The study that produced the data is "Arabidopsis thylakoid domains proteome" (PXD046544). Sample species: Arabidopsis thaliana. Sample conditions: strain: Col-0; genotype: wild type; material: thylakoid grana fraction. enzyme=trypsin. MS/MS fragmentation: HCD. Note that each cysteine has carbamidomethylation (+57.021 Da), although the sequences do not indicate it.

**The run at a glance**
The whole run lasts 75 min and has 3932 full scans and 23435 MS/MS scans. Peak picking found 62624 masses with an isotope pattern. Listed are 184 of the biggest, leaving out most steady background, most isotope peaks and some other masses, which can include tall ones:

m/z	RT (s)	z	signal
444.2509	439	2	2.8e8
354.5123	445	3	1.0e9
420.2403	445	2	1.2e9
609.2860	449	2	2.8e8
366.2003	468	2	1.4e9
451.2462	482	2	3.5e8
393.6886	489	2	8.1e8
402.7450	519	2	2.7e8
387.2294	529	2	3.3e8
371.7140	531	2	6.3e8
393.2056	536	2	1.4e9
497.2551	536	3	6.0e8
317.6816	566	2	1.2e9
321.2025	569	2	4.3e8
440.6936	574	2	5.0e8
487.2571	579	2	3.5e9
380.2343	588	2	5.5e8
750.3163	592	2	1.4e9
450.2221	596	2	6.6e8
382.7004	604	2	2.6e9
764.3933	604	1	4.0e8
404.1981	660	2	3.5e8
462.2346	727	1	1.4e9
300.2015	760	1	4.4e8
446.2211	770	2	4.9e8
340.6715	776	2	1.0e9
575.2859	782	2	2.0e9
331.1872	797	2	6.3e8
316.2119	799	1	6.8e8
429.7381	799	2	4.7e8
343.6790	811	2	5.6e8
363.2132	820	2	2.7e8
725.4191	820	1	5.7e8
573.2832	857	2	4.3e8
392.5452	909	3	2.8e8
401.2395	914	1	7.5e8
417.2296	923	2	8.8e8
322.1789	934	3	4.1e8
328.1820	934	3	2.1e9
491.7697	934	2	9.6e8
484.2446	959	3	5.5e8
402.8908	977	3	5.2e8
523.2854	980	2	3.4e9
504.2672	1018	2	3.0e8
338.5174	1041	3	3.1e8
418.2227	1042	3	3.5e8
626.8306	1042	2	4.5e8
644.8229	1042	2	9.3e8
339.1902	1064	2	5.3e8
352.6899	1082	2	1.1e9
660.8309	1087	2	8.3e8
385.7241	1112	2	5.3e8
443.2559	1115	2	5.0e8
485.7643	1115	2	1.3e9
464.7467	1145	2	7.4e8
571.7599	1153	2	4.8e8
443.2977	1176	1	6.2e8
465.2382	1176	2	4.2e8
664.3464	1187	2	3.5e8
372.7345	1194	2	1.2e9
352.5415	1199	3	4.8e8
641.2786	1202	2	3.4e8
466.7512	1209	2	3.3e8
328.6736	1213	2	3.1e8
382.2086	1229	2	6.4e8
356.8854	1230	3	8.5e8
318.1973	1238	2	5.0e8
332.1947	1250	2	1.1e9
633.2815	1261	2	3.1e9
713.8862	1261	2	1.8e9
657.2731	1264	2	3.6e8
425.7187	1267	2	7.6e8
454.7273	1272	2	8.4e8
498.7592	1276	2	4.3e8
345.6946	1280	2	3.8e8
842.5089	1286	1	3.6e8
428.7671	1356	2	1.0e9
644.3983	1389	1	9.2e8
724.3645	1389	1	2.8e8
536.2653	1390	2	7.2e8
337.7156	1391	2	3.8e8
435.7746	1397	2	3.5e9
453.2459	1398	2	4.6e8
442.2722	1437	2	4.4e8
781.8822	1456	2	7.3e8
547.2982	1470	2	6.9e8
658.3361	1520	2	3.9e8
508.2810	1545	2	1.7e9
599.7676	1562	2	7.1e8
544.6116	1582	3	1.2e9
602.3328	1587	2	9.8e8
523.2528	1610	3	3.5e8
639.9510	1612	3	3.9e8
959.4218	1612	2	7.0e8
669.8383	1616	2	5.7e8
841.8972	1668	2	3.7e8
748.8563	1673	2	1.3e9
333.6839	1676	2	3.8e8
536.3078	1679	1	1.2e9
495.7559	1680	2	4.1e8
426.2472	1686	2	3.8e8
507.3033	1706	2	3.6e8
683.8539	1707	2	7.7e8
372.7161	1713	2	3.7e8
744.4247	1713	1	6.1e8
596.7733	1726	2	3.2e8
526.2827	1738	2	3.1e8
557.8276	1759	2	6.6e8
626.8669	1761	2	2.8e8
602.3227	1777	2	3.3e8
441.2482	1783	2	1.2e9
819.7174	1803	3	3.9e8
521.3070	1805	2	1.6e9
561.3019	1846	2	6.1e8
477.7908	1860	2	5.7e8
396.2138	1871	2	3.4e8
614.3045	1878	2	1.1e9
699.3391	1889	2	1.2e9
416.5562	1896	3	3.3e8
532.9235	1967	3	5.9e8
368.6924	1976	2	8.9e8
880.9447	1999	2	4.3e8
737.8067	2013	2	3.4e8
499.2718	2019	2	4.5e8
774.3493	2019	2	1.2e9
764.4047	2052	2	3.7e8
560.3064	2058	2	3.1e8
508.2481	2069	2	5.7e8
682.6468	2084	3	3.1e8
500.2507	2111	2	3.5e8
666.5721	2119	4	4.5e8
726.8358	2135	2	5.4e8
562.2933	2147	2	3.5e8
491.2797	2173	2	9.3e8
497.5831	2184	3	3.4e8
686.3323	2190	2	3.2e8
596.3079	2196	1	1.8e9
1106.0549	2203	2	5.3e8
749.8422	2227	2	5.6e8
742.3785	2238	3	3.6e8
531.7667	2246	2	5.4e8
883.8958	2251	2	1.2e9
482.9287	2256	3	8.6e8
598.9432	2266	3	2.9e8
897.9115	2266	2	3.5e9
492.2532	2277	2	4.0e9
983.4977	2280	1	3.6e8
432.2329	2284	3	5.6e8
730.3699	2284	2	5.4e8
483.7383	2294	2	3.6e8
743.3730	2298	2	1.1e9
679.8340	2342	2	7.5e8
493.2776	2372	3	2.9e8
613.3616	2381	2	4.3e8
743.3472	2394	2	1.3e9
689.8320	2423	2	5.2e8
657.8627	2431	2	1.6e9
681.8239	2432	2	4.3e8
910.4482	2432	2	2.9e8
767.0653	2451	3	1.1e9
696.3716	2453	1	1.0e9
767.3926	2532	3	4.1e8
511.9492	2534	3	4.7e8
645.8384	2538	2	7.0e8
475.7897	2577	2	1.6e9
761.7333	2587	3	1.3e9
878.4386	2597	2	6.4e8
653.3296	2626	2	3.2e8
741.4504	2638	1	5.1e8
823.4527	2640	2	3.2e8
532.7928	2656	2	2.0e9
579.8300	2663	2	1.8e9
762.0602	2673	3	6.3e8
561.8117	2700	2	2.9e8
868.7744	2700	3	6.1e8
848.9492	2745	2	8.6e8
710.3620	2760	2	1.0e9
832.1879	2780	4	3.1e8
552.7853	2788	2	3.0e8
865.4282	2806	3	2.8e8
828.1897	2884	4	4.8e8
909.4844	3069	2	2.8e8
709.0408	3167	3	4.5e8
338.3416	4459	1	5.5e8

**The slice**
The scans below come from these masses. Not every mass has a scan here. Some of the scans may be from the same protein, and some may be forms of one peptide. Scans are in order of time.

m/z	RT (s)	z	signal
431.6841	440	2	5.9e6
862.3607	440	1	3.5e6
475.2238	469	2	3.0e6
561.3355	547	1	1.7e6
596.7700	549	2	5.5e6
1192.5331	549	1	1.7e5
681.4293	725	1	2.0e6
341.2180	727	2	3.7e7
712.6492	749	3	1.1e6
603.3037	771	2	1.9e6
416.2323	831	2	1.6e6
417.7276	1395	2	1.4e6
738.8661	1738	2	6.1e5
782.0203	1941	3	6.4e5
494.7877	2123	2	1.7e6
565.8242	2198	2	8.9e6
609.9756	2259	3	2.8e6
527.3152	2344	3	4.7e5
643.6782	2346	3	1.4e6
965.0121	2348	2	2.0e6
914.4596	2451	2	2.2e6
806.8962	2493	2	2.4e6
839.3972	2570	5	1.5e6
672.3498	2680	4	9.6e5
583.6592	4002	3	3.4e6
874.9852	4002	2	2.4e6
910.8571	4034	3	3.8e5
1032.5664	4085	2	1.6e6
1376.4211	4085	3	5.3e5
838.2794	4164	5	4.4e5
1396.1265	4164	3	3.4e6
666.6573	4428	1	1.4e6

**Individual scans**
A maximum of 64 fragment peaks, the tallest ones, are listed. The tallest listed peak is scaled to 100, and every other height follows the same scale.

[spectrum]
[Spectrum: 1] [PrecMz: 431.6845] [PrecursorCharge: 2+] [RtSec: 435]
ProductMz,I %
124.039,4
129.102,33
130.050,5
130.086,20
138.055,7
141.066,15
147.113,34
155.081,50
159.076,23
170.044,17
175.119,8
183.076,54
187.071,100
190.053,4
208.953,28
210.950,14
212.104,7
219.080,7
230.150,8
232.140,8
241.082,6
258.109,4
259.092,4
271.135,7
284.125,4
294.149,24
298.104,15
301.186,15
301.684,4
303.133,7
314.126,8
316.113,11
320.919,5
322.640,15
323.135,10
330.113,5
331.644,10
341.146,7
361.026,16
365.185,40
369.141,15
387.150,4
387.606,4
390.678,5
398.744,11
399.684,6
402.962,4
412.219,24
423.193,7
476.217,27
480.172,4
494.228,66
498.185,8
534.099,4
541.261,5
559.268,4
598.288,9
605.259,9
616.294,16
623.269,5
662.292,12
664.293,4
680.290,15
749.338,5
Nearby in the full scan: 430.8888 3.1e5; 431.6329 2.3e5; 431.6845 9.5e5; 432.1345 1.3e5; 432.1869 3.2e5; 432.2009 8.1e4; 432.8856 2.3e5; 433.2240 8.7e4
Peptide candidates:
1. [Gln->pyro-Glu]-QAGEEAM[Oxidation]K 0.99
Peak identities: 187.071 internal GE | 494.228 y4 | 183.076 b2 | 155.081 a2 | 365.185 y3 | 147.113 y1 | 129.102 y1-H2O | 476.217 y4-H2O | 294.149 y2 | 159.076 internal GE-CO | 130.086 y1-NH3 | 616.294 y6-CH4SO | 680.290 y6 | 301.186 y3-CH4SO | 369.141 b4 | 298.104 internal GEE-H2O | 316.113 internal GEE | 331.644 y6-H2O 2+ | 605.259 y5-H2O | 230.150 y2-CH4SO | 498.185 b5 | 303.133 y5-H2O 2+ | 341.146 a4 | 212.104 a3 | 219.080 internal AM[Oxidation] | 399.684 precursor-CH4SO 2+ | 241.082 internal EE-H2O | 623.269 y5 | 480.172 b5-H2O | 259.092 internal EE | 559.268 y5-CH4SO | 387.150 internal AGEE | 258.109 internal AGE

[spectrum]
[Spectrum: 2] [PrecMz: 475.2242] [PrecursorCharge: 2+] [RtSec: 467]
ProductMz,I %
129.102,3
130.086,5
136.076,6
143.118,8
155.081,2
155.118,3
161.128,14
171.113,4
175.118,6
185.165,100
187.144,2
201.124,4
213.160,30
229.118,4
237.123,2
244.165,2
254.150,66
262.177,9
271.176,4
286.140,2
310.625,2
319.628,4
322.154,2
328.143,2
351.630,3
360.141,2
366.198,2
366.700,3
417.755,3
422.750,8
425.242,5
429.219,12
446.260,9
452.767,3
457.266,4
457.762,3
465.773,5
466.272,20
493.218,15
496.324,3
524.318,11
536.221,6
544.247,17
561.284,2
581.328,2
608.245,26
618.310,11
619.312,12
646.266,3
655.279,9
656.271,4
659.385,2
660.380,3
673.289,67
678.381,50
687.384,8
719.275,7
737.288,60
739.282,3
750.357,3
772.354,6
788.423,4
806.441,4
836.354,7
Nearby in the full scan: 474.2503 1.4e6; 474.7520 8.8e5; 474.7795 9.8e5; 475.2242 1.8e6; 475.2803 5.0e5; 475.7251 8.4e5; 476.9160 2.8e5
Peptide candidates:
1. LVEN[Deamidated]GNM[Oxidation]R 0.99
Peak identities: 185.165 a2 | 673.289 y6-CH4SO | 737.288 y6 | 213.160 b2 | 608.245 y5 | 544.247 y5-CH4SO | 493.218 y4 | 429.219 y4-CH4SO | 719.275 y6-H2O | 836.354 y7 | 772.354 y7-CH4SO | 175.118 y1 | 322.154 y2 | 360.141 y6-H2O 2+

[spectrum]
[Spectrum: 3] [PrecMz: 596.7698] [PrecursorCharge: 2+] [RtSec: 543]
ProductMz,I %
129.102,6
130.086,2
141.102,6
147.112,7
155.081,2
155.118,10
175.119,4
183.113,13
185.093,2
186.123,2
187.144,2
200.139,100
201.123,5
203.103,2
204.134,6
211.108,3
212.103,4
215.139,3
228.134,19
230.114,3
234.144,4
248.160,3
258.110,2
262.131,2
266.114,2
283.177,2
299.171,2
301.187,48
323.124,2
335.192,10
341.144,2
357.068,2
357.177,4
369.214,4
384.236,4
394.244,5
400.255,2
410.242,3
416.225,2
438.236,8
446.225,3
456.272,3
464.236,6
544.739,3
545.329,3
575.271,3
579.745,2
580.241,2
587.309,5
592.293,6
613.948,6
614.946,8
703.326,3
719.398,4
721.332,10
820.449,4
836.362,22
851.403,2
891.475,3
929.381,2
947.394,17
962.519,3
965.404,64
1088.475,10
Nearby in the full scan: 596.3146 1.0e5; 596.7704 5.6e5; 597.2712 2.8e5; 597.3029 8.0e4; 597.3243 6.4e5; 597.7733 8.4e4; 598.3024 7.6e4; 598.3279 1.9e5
Peptide candidates:
1. NIEDEQETSK 0.99
Peak identities: 200.139 a2 | 965.404 y8 | 836.362 y7 | 228.134 b2 | 947.394 y8-H2O | 721.332 y6 | 335.192 y3 | 147.112 y1 | 129.102 y1-H2O | 464.236 y4 | 592.293 y5 | 234.144 y2 | 357.177 b3 | 703.326 y6-H2O | 575.271 y5-NH3 | 211.108 b2-NH3 | 230.114 internal EQ-CO | 446.225 y4-H2O | 130.086 y1-NH3 | 258.110 internal EQ

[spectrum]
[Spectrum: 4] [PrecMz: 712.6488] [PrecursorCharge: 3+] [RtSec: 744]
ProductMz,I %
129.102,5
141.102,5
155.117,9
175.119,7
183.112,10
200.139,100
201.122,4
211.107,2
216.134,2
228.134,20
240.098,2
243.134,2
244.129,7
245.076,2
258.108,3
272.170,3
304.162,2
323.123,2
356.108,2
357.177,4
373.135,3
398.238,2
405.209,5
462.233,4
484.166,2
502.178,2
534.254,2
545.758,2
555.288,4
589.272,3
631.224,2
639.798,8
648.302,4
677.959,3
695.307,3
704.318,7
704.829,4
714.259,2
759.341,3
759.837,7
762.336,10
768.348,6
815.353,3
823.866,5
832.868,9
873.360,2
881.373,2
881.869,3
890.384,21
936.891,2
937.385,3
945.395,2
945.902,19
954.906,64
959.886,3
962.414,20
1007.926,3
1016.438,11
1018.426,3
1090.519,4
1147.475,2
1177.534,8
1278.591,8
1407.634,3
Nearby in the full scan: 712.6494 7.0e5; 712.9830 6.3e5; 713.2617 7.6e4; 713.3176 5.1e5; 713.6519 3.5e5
Against scan 3, this peptide measures about 943.40 Da heavier. The peaks in common include that scan's b2 and b3. Moved by the same mass: that scan's y1 to 1090.519 (y9 here), y2 to 1177.534 (y10 here), y3 to 1278.591 (y11 here), y4 to 1407.634 (y12 here).
Peptide candidates:
1. NIEDEQETSKAENNETER 0.99
Peak identities: 200.139 a2 | 954.906 y16 2+ | 890.384 y15 2+ | 962.414 y8 | 228.134 b2 | 945.902 y16-H2O 2+ | 762.336 y6 | 832.868 y14 2+ | 1177.534 y10 | 639.798 y11 2+ | 1278.591 y11 | 175.119 y1 | 704.318 y12 2+ | 759.837 y13-NH3 2+ | 768.348 y13 2+ | 405.209 y3 | 823.866 y14-H2O 2+ | 357.177 b3 | 1090.519 y9 | 648.302 y5 | 258.108 internal EQ | 695.307 y12-H2O 2+ | 1407.634 y12 | 589.272 y10 2+ | 881.869 y15-NH3 2+ | 759.341 y13-H2O 2+ | 373.135 internal DEQ | 545.758 y9 2+ | 534.254 y4 | 240.098 internal EQ-H2O | 881.373 y15-H2O 2+ | 245.076 internal ED | 243.134 internal IE | 502.178 internal EDEQ | 304.162 y2 | 945.395 y8-NH3 | 216.134 internal SK | 211.107 b2-NH3 | 873.360 y7-H2O

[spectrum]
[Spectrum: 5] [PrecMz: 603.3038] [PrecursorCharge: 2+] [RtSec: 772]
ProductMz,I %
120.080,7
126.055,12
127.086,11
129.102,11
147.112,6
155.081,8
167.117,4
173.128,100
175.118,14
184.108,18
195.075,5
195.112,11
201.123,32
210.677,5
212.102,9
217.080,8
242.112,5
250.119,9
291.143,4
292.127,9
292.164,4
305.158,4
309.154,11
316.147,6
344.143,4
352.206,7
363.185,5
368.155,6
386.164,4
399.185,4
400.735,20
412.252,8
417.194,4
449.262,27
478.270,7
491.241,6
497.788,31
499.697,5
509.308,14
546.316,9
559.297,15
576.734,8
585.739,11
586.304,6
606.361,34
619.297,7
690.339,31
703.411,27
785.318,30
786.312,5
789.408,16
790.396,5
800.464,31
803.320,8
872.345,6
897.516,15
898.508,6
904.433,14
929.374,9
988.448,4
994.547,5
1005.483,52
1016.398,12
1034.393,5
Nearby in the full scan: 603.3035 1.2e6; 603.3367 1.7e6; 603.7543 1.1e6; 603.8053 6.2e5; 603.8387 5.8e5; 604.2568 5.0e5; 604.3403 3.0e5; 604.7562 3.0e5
Peptide candidates:
1. TVTDVAQQTS[Formyl]K 0.65
2. TVTDVAQQT[Formyl]SK 0.25
Peak identities, assuming the first: 173.128 a2 | 1005.483 y9 | 201.123 b2 | 690.339 y6 | 789.408 y7 | 904.433 y8 | 129.102 y1-H2O | 619.297 y5 | 147.112 y1 | 491.241 y4 | 316.147 internal VTD | 363.185 y3 | 417.194 b4 | 399.185 b4-H2O | 988.448 y9-NH3

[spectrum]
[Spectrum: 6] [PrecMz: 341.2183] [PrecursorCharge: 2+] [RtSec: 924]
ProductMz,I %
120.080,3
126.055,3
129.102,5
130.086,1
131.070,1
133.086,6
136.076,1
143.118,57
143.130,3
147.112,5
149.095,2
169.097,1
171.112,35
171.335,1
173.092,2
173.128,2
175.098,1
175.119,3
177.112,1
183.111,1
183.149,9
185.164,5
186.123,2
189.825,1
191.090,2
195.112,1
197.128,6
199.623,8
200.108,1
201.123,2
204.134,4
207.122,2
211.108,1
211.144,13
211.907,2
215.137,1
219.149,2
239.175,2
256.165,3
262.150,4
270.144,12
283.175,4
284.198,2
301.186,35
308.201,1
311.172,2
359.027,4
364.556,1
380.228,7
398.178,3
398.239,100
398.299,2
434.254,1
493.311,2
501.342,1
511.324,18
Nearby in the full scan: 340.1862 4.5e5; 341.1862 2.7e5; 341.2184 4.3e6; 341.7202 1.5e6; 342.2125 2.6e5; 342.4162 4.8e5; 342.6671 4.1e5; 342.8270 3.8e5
Peptide candidates:
1. AVIPPGK 0.98
Peak identities: 398.239 y4 | 143.118 a2 | 171.112 b2 | 301.186 y3 | 511.324 y5 | 211.144 internal IP | 183.149 internal IP-CO | 199.623 y4 2+ | 380.228 y4-H2O | 129.102 y1-H2O | 147.112 y1 | 204.134 y2 | 283.175 y3-H2O | 256.165 y5 2+ | 284.198 b3 | 186.123 y2-H2O | 130.086 y1-NH3 | 195.112 internal PP

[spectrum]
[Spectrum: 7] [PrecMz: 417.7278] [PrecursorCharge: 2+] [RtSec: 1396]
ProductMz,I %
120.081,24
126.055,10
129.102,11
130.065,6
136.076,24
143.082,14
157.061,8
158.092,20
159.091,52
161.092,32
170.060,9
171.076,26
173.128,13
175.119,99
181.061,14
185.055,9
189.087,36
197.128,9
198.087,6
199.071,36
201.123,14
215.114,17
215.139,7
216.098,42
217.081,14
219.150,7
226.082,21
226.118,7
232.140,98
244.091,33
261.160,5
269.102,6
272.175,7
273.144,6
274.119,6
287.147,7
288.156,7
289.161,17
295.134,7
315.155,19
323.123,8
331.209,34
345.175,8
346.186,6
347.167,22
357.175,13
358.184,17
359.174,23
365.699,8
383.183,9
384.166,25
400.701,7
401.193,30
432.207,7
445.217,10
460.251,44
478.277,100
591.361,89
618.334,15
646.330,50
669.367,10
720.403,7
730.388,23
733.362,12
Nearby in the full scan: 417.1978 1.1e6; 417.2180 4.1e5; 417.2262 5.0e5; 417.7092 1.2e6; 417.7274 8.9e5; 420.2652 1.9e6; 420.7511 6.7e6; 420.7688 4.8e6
Peptide candidates:
1. NELFVGR 0.99
Peak identities: 478.277 y4 | 175.119 y1 | 232.140 y2 | 591.361 y5 | 216.098 a2 | 331.209 y3 | 244.091 b2 | 120.081 imm F | 226.082 b2-H2O | 158.092 y1-NH3 | 215.114 y2-NH3 | 357.175 b3 | 720.403 y6 | 261.160 internal LF

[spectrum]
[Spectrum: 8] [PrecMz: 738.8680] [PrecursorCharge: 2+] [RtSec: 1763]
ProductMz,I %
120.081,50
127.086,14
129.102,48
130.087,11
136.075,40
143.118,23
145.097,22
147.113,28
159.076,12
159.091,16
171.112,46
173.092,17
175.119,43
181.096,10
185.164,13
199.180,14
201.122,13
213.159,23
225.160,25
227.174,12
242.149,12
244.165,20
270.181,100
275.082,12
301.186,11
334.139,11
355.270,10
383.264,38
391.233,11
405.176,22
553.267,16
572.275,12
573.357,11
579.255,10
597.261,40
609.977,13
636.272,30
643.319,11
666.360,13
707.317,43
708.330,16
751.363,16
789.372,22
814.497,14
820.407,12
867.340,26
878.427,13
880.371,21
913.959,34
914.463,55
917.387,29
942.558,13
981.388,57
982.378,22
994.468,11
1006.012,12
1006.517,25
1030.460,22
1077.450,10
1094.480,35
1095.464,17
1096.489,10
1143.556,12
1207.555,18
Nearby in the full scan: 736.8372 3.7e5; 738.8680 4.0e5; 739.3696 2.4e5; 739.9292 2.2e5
Peptide candidates:
1. GLVLLNCAGGM[Oxidation]NNK 0.99
Peak identities: 270.181 b3 | 981.388 y9 | 129.102 y1-H2O | 171.112 b2 | 707.317 y7 | 383.264 b4 | 1094.480 y10 | 636.272 y6 | 917.387 y9-CH4SO | 147.113 y1 | 867.340 y8 | 143.118 a2 | 1207.555 y11 | 1143.556 y11-CH4SO | 572.275 y6-CH4SO | 643.319 y7-CH4SO | 130.087 y1-NH3 | 579.255 y5 | 1077.450 y10-NH3 | 355.270 a4

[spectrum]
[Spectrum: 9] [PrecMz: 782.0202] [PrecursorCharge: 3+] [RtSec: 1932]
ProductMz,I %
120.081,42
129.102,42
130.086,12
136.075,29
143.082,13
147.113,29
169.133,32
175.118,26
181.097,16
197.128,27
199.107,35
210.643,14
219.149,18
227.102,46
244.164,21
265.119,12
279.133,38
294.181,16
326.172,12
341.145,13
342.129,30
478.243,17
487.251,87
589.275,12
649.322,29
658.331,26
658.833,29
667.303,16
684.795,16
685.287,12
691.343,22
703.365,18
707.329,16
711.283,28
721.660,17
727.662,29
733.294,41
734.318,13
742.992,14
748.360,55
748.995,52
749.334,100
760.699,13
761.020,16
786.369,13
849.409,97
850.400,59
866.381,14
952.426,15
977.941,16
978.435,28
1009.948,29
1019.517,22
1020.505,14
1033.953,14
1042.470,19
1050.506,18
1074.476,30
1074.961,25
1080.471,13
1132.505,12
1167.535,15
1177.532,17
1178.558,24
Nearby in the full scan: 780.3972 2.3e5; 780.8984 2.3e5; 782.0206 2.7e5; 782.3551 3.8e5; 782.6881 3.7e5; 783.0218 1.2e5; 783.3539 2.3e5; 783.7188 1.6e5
Peptide candidates:
1. VPEDGFEKEM[Oxidation]M[Oxidation]GLTGGFPGGEK 0.99
Peak identities: 749.334 y21 3+ isotope | 849.409 y9 | 487.251 y5 | 850.400 y16 2+ | 748.360 y8 | 748.995 y21 3+ | 129.102 y1-H2O | 120.081 imm F | 169.133 a2 | 342.129 internal PED | 1074.476 y20 2+ | 1009.948 y19 2+ | 147.113 y1 | 978.435 b18 2+ isotope | 197.128 b2 | 691.343 y7 | 1019.517 y11 | 1042.470 y20-CH4SO 2+ | 977.941 b18 2+ | 952.426 y18 2+ | 341.145 internal PGGE | 326.172 b3 | 130.086 y1-NH3

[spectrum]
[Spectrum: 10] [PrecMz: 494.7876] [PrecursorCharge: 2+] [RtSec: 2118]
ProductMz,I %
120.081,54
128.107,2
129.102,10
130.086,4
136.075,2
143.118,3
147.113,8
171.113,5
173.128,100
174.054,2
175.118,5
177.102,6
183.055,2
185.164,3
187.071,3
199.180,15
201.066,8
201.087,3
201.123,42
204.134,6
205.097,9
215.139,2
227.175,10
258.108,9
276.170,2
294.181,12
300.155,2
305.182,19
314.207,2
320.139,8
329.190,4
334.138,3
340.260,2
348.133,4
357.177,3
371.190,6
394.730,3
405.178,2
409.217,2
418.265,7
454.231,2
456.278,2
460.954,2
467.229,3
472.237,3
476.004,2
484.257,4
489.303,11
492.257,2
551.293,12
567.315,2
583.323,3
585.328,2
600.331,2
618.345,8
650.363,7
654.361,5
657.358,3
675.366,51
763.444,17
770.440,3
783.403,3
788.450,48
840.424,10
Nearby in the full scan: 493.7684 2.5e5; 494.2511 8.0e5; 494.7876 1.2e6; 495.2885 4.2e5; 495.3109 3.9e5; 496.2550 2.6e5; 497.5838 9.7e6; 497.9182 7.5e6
Peptide candidates:
1. SLLGEALTGK 0.99
Peak identities: 173.128 a2 | 675.366 y7 | 788.450 y8 | 201.123 b2 | 305.182 y3 | 199.180 internal LL-CO | 489.303 y5 | 227.175 internal LL | 129.102 y1-H2O | 258.108 internal GEA | 147.113 y1 | 618.345 y6 | 418.265 y4 | 204.134 y2 | 371.190 internal LGEA | 171.113 internal LG | 130.086 y1-NH3 | 657.358 y7-H2O | 770.440 y8-H2O | 143.118 internal LG-CO | 394.730 y8 2+ | 187.071 internal GE | 201.087 internal EA | 314.207 b3 | 300.155 internal LGE | 215.139 internal LT | 600.331 y6-H2O

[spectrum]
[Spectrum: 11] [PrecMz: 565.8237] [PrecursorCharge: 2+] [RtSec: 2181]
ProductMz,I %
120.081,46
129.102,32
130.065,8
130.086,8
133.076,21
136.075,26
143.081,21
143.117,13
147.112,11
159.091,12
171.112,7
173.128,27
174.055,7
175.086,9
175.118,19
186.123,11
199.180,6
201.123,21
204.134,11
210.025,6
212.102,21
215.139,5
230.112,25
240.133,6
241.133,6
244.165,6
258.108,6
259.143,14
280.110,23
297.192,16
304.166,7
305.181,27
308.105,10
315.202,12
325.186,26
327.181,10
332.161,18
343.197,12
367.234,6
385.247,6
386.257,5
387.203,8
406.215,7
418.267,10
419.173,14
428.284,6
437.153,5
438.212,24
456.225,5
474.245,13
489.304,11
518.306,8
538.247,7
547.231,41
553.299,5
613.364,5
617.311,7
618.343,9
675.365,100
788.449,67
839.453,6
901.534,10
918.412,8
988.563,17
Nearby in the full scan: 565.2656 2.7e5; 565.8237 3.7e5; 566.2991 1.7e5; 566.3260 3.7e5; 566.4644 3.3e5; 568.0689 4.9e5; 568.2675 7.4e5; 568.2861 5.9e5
Relative to scan 10, the neutral mass is about 142.07 Da heavier. Recurring here: scan 10's y1, y2, y3, y4, y5, y6, y7 and y8. Shifted by that mass: scan 10's b2 to 343.197 (b4 here).
Peptide candidates:
1. AASLLGEALTGK 0.99
Peak identities: 675.365 y7 | 788.449 y8 | 129.102 y1-H2O | 305.181 y3 | 325.186 b4-H2O | 230.112 b3 | 212.102 b3-H2O | 143.081 b2 | 988.563 y10 | 315.202 a4 | 343.197 b4 | 489.304 y5 | 204.134 y2 | 147.112 y1 | 186.123 y2-H2O | 418.267 y4 | 901.534 y9 | 618.343 y6 | 130.086 y1-NH3 | 258.108 internal GEA | 385.247 internal ASLL

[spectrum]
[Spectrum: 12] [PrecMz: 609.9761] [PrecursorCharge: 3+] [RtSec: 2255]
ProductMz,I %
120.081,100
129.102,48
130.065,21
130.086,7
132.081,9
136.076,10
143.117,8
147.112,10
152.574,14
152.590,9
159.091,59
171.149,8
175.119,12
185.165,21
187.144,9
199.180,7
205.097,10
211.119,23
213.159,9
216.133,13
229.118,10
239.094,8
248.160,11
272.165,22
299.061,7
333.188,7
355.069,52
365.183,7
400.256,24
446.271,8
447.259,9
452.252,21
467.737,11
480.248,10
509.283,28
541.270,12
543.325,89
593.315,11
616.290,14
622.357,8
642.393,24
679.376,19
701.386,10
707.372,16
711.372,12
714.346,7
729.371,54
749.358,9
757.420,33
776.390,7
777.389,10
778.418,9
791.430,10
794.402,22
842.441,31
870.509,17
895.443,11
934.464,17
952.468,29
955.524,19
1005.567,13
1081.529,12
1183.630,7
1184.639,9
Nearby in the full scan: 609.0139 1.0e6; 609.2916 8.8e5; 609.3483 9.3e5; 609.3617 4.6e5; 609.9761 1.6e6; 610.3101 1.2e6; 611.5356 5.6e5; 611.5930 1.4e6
Peptide candidates:
1. SKVEDGIFGTS[Formyl]GGIGFTK 0.85
2. something unlisted 0.15
Peak identities: 120.081 imm F | 729.371 b7 | 129.102 y1-H2O | 952.468 y10 | 794.402 y8 | 452.252 y4 | 679.376 y7 | 934.464 y10-H2O | 616.290 b6 | 216.133 b2 | 1081.529 y11-H2O | 711.372 b7-H2O | 248.160 y2 | 895.443 y9 | 467.737 y10-H2O 2+ | 147.112 y1 | 701.386 a7 | 622.357 y6 | 130.086 y1-NH3 | 776.390 y8-H2O

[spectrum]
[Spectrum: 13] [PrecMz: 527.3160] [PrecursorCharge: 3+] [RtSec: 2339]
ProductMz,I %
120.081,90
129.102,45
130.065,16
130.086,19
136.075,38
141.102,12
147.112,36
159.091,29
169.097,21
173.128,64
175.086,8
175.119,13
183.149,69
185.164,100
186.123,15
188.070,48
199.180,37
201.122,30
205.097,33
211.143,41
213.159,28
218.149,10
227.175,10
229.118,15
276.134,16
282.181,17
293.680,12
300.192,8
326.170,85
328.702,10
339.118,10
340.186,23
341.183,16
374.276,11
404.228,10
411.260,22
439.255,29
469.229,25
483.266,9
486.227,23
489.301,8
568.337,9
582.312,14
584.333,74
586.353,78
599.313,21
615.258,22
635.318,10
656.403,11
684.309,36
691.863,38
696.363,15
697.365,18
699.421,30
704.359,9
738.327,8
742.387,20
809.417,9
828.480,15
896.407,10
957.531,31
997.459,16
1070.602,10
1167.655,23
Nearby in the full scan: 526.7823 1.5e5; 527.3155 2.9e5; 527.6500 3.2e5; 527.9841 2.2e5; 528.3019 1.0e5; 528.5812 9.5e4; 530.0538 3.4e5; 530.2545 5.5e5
Peptide candidates:
1. VISIPLEELPN[Deamidated]KVK 0.98
Peak identities: 185.164 a2 | 326.170 internal LPN[Deamidated] | 586.353 y5 | 584.333 y10 2+ | 129.102 y1-H2O | 147.112 y1 | 213.159 b2 | 469.229 internal PLEE | 340.186 internal PLE | 1167.655 y10 | 411.260 internal ISIP | 130.086 y1-NH3 | 282.181 b3-H2O | 341.183 internal PN[Deamidated]K | 828.480 y7 | 582.312 internal PLEEL | 293.680 y5 2+ | 374.276 y3 | 1070.602 y9 | 300.192 b3 | 489.301 y4

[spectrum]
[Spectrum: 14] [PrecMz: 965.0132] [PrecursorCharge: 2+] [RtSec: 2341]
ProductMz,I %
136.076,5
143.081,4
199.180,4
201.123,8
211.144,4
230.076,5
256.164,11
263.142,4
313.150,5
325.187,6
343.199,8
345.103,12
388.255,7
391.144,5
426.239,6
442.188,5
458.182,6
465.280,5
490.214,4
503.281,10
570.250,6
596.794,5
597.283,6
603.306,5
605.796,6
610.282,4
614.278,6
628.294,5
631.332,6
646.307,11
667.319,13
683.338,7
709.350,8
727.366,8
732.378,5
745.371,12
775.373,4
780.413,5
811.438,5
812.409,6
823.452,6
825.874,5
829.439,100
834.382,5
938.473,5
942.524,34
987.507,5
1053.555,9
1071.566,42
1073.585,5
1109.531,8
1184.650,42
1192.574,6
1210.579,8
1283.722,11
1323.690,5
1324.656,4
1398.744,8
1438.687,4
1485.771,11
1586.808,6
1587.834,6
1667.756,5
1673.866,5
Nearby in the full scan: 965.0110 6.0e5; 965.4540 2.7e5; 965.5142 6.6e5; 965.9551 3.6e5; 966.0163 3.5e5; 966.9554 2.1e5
Peptide candidates:
1. AALSTSDVIELPTQDQLK 0.99
Peak identities: 829.439 y7 | 1184.650 y10 | 1071.566 y9 | 942.524 y8 | 745.371 b8 | 1485.771 y13 | 256.164 b3 | 646.307 b7 | 1283.722 y11 | 503.281 y4 | 1053.555 y9-H2O | 1398.744 y12 | 727.366 b8-H2O | 343.199 b4 | 201.123 internal LS | 683.338 internal PTQDQL | 388.255 y3 | 325.187 b4-H2O | 1586.808 y14 | 570.250 internal PTQDQ | 426.239 b5-H2O | 812.409 y7-NH3 | 631.332 y5 | 811.438 y7-H2O | 391.144 internal STSD | 1673.866 y15 | 628.294 b7-H2O | 732.378 y6 | 987.507 b10 | 211.144 internal LP | 143.081 b2

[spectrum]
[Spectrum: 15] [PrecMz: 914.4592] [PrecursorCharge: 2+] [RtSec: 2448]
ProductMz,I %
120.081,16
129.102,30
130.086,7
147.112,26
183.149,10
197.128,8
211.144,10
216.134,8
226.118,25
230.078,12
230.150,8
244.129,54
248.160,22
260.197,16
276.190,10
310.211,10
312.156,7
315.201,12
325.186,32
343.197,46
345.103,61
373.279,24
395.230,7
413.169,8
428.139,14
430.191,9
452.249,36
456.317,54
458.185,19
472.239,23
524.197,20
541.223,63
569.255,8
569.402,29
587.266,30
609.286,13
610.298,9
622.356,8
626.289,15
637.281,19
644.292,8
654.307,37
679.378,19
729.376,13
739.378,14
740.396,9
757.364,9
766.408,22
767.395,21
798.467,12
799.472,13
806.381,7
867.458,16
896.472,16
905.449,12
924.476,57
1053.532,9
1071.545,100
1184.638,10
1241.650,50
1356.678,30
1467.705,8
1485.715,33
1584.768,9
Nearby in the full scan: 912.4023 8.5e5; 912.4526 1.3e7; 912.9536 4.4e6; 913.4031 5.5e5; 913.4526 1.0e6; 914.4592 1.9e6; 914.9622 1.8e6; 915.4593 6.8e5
Peptide candidates:
1. SK[Formyl]VEDGIFGTSGGIGFTK 0.45
2. [Formyl]-SKVEDGIFGTSGGIGFTK 0.35
3. S[Formyl]KVEDGIFGTSGGIGFTK 0.05
Peak identities, assuming the first: 1071.545 y11 | 924.476 y10 | 244.129 b2 | 1241.650 y13 | 343.197 b3 | 452.249 y4 | 1485.715 y15 | 325.186 b3-H2O | 587.266 b5 | 1356.678 y14 | 129.102 y1-H2O | 147.112 y1 | 226.118 b2-H2O | 472.239 b4 | 766.408 y8 | 248.160 y2 | 679.378 y7 | 120.081 imm F | 867.458 y9 | 729.376 a7 | 315.201 a3 | 905.449 precursor-H2O 2+ | 1184.638 y12 | 1053.532 y11-H2O | 757.364 b7 | 622.356 y6 | 1467.705 y15-H2O | 644.292 b6 | 569.255 b5-H2O | 230.150 y2-H2O | 216.134 a2 | 130.086 y1-NH3 | 395.230 y3

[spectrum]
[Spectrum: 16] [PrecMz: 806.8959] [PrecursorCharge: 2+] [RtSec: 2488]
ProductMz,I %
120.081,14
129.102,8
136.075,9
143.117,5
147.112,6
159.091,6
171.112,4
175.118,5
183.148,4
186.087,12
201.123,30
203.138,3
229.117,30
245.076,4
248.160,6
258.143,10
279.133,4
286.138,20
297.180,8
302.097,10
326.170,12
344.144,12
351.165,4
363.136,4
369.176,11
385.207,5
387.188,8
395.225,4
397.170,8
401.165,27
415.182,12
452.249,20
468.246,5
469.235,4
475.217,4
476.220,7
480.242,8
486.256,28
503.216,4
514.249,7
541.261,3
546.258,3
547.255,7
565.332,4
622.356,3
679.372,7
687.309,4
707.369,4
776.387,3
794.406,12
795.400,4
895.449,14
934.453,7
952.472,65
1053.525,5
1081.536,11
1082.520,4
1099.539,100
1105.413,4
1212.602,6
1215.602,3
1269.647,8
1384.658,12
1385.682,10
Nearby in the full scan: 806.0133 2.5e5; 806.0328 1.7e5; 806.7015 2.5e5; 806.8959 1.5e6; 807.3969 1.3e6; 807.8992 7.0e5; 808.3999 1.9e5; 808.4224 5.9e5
Against scan 12, this peptide measures about 215.13 Da lighter. Recurring here: that scan's y1, y2, y4, y6, y7, y8, y9 and y10. Moved by the same mass: scan 12's b6 to 401.165 (b4 here), b7 to 514.249 (b5 here).
Peptide candidates:
1. VEDGIFGTS[Formyl]GGIGFTK 0.85
2. something unlisted 0.15
Peak identities: 1099.539 y11 | 952.472 y10 | 201.123 a2 | 229.117 b2 | 486.256 a5 | 401.165 b4 | 452.249 y4 | 286.138 internal DGI | 120.081 imm F | 895.449 y9 | 344.144 b3 | 1384.658 y14 | 794.406 y8 | 415.182 internal EDGI | 1081.536 y11-H2O | 302.097 internal EDG | 1269.647 y13 | 129.102 y1-H2O | 514.249 b5 | 934.453 y10-H2O | 679.372 y7 | 248.160 y2 | 147.112 y1 | 143.117 internal GI-CO | 565.332 y5 | 1082.520 y11-NH3 | 171.112 internal GI | 395.225 y3 | 245.076 internal ED | 776.387 y8-H2O | 622.356 y6

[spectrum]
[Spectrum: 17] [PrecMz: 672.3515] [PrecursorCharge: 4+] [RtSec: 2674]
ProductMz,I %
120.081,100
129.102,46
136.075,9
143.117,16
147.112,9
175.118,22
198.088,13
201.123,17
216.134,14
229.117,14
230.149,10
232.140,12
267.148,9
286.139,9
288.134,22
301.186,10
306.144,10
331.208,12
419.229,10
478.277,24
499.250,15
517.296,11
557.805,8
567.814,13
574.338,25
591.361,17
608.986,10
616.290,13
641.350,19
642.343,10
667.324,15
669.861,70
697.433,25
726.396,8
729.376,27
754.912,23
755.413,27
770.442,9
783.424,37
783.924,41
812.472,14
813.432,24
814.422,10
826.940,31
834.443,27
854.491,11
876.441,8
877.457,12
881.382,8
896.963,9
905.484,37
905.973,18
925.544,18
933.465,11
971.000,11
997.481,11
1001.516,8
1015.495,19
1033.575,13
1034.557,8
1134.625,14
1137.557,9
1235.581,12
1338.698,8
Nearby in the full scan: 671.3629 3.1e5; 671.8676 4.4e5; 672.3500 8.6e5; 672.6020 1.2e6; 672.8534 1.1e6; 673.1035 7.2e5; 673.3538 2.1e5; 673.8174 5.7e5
Relative to scan 7, the neutral mass is about 1851.94 Da heavier. Shared peaks include scan 7's y1, y2, y3, y4 and y5.
Peptide candidates:
1. SKVEDGIFGTSGGIGFTKANELFVGR 0.99
Peak identities: 120.081 imm F | 669.861 y12 2+ | 783.924 y15 2+ isotope | 783.424 y15 2+ | 905.484 y8 | 826.940 y16 2+ | 755.413 y14 2+ isotope | 729.376 b7 | 834.443 y7 | 574.338 y5-NH3 | 478.277 y4 | 754.912 y14 2+ | 288.134 internal FGT-H2O | 175.118 y1 | 641.350 y11 2+ | 905.973 y18 2+ | 201.123 internal VE-CO | 591.361 y5 | 229.117 internal VE | 216.134 b2 | 1134.625 y10 | 1033.575 y9 | 616.290 b6 | 567.814 y10 2+ | 232.140 y2 | 331.208 y3 | 877.457 y17 2+ | 1235.581 b13 | 971.000 y19-NH3 2+ | 517.296 y9 2+ | 933.465 b9 | 306.144 internal FGT | 301.186 internal TKA | 419.229 internal IFGT | 230.149 internal TK | 286.139 internal DGI | 896.963 y18-H2O 2+ | 876.441 b8 | 726.396 y13 2+ | 1338.698 y12

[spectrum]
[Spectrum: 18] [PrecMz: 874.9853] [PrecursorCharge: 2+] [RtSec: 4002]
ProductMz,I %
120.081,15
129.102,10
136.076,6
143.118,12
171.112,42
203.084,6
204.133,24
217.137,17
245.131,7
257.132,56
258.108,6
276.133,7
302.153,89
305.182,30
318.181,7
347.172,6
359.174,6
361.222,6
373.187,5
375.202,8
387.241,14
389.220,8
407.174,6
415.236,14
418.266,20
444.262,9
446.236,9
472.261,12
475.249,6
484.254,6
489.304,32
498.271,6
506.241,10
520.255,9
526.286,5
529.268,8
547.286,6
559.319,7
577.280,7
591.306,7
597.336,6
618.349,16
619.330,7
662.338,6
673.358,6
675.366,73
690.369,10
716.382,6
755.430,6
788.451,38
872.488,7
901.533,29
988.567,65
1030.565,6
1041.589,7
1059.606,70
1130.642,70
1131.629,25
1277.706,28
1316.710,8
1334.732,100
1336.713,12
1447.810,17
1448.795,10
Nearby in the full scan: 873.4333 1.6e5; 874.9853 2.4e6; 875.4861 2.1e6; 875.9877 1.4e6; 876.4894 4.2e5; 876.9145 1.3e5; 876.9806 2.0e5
Compared with scan 11, the neutral mass is about 618.32 Da heavier. Shared peaks include that scan's y3, y4, y5, y6, y7, y8, y9 and y10.
Peptide candidates:
1. VAMIGFAASLLGEALTGK 0.99
Peak identities: 1334.732 y14 | 302.153 b3 | 675.366 y7 | 1130.642 y12 | 1059.606 y11 | 988.567 y10 | 171.112 b2 | 788.451 y8 | 489.304 y5 | 305.182 y3 | 901.533 y9 | 1277.706 y13 | 1131.629 b12 | 204.133 y2 | 418.266 y4 | 217.137 internal MI-CO | 1447.810 y15 | 618.349 y6 | 120.081 imm F | 387.241 a4 | 415.236 b4 | 143.118 a2 | 472.261 b5 | 129.102 y1-H2O | 690.369 b7 | 444.262 a5 | 1316.710 y14-H2O | 389.220 internal IGFA | 276.133 internal GFA | 619.330 b6 | 318.181 internal IGF | 1041.589 y11-H2O | 245.131 internal MI | 258.108 internal GEA | 203.084 internal AM | 347.172 internal GFAA

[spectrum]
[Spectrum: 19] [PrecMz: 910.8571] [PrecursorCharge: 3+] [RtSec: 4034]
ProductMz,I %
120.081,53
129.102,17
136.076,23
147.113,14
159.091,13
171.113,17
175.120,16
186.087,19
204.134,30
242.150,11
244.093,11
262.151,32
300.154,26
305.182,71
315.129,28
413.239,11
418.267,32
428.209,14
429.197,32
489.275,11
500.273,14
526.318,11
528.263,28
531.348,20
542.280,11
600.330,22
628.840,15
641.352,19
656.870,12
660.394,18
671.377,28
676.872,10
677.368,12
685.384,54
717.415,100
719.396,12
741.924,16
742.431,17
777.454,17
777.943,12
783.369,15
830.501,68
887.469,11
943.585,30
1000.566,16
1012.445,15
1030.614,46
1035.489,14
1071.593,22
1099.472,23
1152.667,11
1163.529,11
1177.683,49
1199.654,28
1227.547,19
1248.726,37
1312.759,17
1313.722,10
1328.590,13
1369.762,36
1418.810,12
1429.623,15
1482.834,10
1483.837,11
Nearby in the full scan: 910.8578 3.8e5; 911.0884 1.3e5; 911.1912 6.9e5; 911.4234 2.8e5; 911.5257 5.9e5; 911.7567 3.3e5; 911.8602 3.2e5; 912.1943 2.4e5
Peptide candidates:
1. ANELFVGRLAQLGIAFSLIGEIITGK 0.99
Peak identities: 717.415 y7 | 305.182 y3 | 830.501 y8 | 685.384 b13 2+ | 120.081 imm F | 1177.683 y11 | 1030.614 y10 | 1248.726 y12 | 1369.762 b13 | 418.267 y4 | 943.585 y9 | 204.134 y2 | 1199.654 b11 | 315.129 b3 | 300.154 internal IGE | 1071.593 b10 | 600.330 b11 2+ | 531.348 y5 | 186.087 b2 | 660.394 y6 | 171.113 internal LG | 777.454 b15 2+ | 129.102 y1-H2O | 742.431 b14 2+ isotope | 741.924 b14 2+ | 1000.566 b9 | 147.113 y1 | 428.209 b4 | 1418.810 y14 | 656.870 b12 2+ | 677.368 b13-NH3 2+ isotope | 244.093 internal NE | 413.239 internal LIGE | 887.469 b8 | 242.150 internal QL | 1483.837 b14 isotope | 1482.834 b14 | 676.872 b13-NH3 2+

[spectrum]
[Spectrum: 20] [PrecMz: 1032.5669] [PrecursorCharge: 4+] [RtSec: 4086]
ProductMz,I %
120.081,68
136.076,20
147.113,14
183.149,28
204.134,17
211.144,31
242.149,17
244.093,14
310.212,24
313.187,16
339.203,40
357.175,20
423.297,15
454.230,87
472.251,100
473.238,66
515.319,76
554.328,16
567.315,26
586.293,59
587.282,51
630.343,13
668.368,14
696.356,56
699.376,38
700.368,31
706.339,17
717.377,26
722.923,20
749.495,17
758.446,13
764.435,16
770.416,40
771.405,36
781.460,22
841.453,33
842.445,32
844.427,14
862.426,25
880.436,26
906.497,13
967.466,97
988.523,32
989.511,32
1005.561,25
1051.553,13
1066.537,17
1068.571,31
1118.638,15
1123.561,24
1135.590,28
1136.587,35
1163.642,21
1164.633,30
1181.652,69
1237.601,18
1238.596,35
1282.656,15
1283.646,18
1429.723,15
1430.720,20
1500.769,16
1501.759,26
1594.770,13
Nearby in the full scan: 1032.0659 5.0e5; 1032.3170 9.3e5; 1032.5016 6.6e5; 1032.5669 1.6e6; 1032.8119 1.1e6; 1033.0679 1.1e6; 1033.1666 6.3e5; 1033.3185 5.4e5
Peptide candidates:
1. GALAQLNIETGIPIQDIEPLVLLNVAFFFFAAINPGNGK selected as M+2 0.95
Peak identities: 472.251 y5 | 454.230 internal PIQD | 1181.652 b12 | 120.081 imm F | 586.293 y6 | 696.356 internal PIQDIE | 770.416 y8 | 339.203 internal PIQ | 699.376 y7 | 1136.587 y11 isotope | 841.453 y9 | 988.523 y10 | 1068.571 b11 | 1164.633 b12-NH3 | 1135.590 y11 | 567.315 internal PIQDI | 310.212 internal PLV | 781.460 b8 | 1163.642 b12-H2O | 1430.720 y13 isotope | 357.175 internal NIE | 242.149 b3 | 204.134 y2 | 554.328 b6 | 764.435 b8-NH3 | 313.187 b4 | 1500.769 y14 | 1282.656 y12 | 1429.723 y13 | 423.297 internal PLVL | 147.113 y1 | 668.368 b7

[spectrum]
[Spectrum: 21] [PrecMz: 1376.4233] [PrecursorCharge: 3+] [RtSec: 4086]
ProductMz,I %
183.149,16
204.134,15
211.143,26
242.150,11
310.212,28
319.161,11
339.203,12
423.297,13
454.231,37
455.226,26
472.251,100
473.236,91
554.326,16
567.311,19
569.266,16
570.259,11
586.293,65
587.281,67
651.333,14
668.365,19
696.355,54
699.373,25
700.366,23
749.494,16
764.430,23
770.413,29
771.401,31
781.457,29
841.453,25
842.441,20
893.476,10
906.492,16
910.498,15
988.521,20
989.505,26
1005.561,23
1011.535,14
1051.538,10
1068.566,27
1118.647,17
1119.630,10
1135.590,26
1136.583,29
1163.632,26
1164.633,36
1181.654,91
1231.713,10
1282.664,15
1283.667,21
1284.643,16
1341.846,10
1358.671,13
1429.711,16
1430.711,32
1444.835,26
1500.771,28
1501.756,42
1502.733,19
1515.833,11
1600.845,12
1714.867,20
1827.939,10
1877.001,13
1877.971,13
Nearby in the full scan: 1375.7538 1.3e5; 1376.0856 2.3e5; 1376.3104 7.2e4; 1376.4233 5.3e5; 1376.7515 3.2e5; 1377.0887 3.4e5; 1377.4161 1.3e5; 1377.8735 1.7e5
Peptide candidates:
1. GALAQLNIETGIPIQDIEPLVLLNVAFFFFAAINPGN[Deamidated]GK selected as M+1 0.65
2. GALAQLNIETGIPIQDIEPLVLLN[Deamidated]VAFFFFAAINPGNGK selected as M+1 0.10
3. GALAQLNIETGIPIQDIEPLVLLNVAFFFFAAINPGNGK selected as M+2 0.10
Peak identities, assuming the first: 473.236 y5 | 1181.654 b12 | 587.281 y6 | 696.355 internal PIQDIE | 1501.756 y14 | 454.231 internal PIQD | 1164.633 b12-NH3 | 1430.711 y13 | 771.401 y8 | 1136.583 y11 | 781.457 b8 | 310.212 internal PLV | 1068.566 b11 | 989.505 y10 | 211.143 internal IP | 1163.632 b12-H2O | 764.430 b8-NH3 | 700.366 y7 | 1714.867 y16 | 842.441 y9 | 668.365 b7 | 567.311 internal PIQDI | 183.149 internal IP-CO | 554.326 b6 | 910.498 b9 | 204.134 y2 | 1011.535 b10 | 1877.001 b18 | 423.297 internal PLVL | 339.203 internal PIQ | 319.161 y3 | 570.259 y6-NH3 | 242.150 b3 | 1051.538 b11-NH3 | 1827.939 y17 | 893.476 b9-NH3

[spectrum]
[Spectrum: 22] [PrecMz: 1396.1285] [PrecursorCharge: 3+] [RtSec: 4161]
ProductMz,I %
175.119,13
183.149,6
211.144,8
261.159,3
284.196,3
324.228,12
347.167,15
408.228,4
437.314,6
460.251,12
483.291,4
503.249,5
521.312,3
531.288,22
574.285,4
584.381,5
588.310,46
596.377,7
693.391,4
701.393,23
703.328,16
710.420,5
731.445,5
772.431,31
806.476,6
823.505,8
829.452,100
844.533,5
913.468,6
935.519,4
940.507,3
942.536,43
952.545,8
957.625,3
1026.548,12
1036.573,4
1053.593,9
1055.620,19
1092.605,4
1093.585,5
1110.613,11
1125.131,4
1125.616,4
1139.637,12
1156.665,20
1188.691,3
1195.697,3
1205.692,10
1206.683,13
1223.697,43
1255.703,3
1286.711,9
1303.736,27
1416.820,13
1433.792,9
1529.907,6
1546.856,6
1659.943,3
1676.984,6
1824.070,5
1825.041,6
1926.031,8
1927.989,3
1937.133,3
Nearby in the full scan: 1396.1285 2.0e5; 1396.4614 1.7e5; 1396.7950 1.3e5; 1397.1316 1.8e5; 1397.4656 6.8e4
Peptide candidates:
1. GILAQLNLETGIPIYEAEPLLLFFILFTLLGAIGALGDR selected as M+1 0.99
Peak identities: 829.452 y9 | 588.310 y6 | 942.536 y10 | 1223.697 b12 | 772.431 y8 | 1303.736 y13 | 701.393 y7 | 531.288 y5 | 1156.665 y12 | 1055.620 y11 | 703.328 internal PIYEAE | 347.167 y3 | 1206.683 b12-NH3 | 1416.820 y14 | 175.119 y1 | 1139.637 y12-NH3 | 460.251 y4 | 324.228 internal IPI | 1110.613 b11 | 1205.692 b12-H2O | 1286.711 y13-NH3 | 1053.593 b10 | 823.505 b8 | 1926.031 b18 | 211.144 internal IP | 952.545 b9 | 596.377 b6 | 1676.984 y16 | 806.476 b8-NH3 | 1529.907 y15 | 437.314 internal PLLL | 183.149 internal IP-CO | 503.249 internal PIYE | 731.445 internal PLLLFF | 1093.585 b11-NH3 | 584.381 internal PLLLF | 710.420 b7 | 1092.605 b11-H2O | 693.391 b7-NH3 | 935.519 b9-NH3 | 574.285 internal PIYEA | 1036.573 b10-NH3 | 408.228 internal LFF | 483.291 b5 | 1659.943 y16-NH3 | 1195.697 a12 | 261.159 internal LF | 284.196 b3 | 521.312 internal LLFF | 1937.133 y18

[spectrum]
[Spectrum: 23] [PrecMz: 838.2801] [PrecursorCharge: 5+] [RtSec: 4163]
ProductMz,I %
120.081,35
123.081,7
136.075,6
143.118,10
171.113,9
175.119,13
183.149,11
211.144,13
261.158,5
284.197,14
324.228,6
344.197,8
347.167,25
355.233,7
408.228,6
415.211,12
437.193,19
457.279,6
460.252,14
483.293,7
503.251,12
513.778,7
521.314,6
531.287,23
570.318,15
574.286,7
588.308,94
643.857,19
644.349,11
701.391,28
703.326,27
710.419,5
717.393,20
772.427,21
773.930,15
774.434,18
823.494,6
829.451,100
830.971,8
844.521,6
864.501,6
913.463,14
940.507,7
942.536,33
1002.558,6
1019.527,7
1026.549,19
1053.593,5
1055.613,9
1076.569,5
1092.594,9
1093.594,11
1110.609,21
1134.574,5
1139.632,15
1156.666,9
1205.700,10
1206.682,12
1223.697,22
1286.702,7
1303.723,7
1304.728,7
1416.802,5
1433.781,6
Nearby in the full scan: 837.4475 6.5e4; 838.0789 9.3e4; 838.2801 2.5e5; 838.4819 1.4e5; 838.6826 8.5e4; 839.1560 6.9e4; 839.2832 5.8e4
Peptide candidates:
1. GILAQLNLETGIPIYEAEPLLLFFILFTLLGAIGALGDR selected as M+2 0.99
Peak identities: 829.451 y9 | 588.308 y6 | 120.081 imm F | 942.536 y10 | 701.391 y7 | 703.326 internal PIYEAE | 347.167 y3 | 531.287 y5 | 1223.697 b12 | 1110.609 b11 | 772.427 y8 | 643.857 y13-NH3 2+ | 1139.632 y12-NH3 | 570.318 y12-NH3 2+ | 460.252 y4 | 284.197 b3 | 211.144 internal IP | 175.119 y1 | 503.251 internal PIYE | 1206.682 b12-NH3 | 183.149 internal IP-CO | 1093.594 b11-NH3 | 143.118 a2 | 1205.700 b12-H2O | 1156.666 y12 | 171.113 b2 | 1055.613 y11 | 1092.594 b11-H2O | 1286.702 y13-NH3 | 1304.728 y13 isotope | 574.286 internal PIYEA | 1303.723 y13 | 483.293 b5 | 355.233 b4 | 136.075 imm Y | 521.314 internal LLFF | 408.228 internal LFF | 324.228 internal IPI | 823.494 b8 | 710.419 b7 | 1053.593 b10 | 261.158 internal LF | 1416.802 y14

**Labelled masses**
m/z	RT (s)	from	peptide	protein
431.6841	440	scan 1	[Gln->pyro-Glu]-QAGEEAM[Oxidation]K	CAS
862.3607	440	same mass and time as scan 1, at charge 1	[Gln->pyro-Glu]-QAGEEAM[Oxidation]K	CAS
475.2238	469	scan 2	LVEN[Deamidated]GNM[Oxidation]R	HHL1
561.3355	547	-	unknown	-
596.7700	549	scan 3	NIEDEQETSK	ndhS
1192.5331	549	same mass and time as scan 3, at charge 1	NIEDEQETSK	ndhS
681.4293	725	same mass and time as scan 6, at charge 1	AVIPPGK	PSBS
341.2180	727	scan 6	AVIPPGK	PSBS
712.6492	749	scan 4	NIEDEQETSKAENNETER	ndhS
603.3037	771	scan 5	TVTDVAQQTS[Formyl]K (site uncertain)	CAS
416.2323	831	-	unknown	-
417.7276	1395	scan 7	NELFVGR	PSBS
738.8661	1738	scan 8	GLVLLNCAGGM[Oxidation]NNK	CLD1
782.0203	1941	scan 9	VPEDGFEKEM[Oxidation]M[Oxidation]GLTGGFPGGEK	ndhS
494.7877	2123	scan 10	SLLGEALTGK	PSBS
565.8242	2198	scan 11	AASLLGEALTGK	PSBS
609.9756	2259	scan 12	SKVEDGIFGTS[Formyl]GGIGFTK	PSBS
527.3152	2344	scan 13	VISIPLEELPN[Deamidated]KVK	CAS
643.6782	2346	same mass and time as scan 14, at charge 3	AALSTSDVIELPTQDQLK	HHL1
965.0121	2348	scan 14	AALSTSDVIELPTQDQLK	HHL1
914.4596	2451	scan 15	SK[Formyl]VEDGIFGTSGGIGFTK (site uncertain)	PSBS
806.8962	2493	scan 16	VEDGIFGTS[Formyl]GGIGFTK	PSBS
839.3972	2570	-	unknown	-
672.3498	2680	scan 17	SKVEDGIFGTSGGIGFTKANELFVGR	PSBS
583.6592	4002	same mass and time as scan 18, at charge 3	VAMIGFAASLLGEALTGK	PSBS
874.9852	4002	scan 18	VAMIGFAASLLGEALTGK	PSBS
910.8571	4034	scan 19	ANELFVGRLAQLGIAFSLIGEIITGK	PSBS
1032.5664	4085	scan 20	GALAQLNIETGIPIQDIEPLVLLNVAFFFFAAINPGNGK selected as M+2	PSBS
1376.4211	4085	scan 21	GALAQLNIETGIPIQDIEPLVLLNVAFFFFAAINPGN[Deamidated]GK selected as M+1 (uncertain)	PSBS
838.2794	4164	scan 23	GILAQLNLETGIPIYEAEPLLLFFILFTLLGAIGALGDR selected as M+2	PSBS
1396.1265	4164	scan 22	GILAQLNLETGIPIYEAEPLLLFFILFTLLGAIGALGDR selected as M+1	PSBS
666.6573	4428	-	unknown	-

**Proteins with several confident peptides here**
- Scans 1, 5 and 13: 3 peptides of Calcium sensing receptor, chloroplastic (CAS, Q9FN48). These scans cover residues 115-122, 155-165 and 262-275 of its 387 residues.
- Scans 2 and 14: 2 peptides of Protein HHL1, chloroplastic (HHL1, Q8LDL0). These scans cover residues 165-190 of its 231 residues.
- Scans 3, 4 and 9: 3 peptides of NAD(P)H-quinone oxidoreductase subunit S, chloroplastic (ndhS, Q9T0A4). These scans cover residues 78-95 and 106-127 of its 250 residues.
- Scans 6, 7, 10, 11, 12, 15, 16, 17, 18, 19, 20, 21, 22 and 23: 11 peptides of Photosystem II 22 kDa protein, chloroplastic (PSBS, Q9XF91). These scans cover residues 70-152, 166-172 and 192-256 of its 265 residues.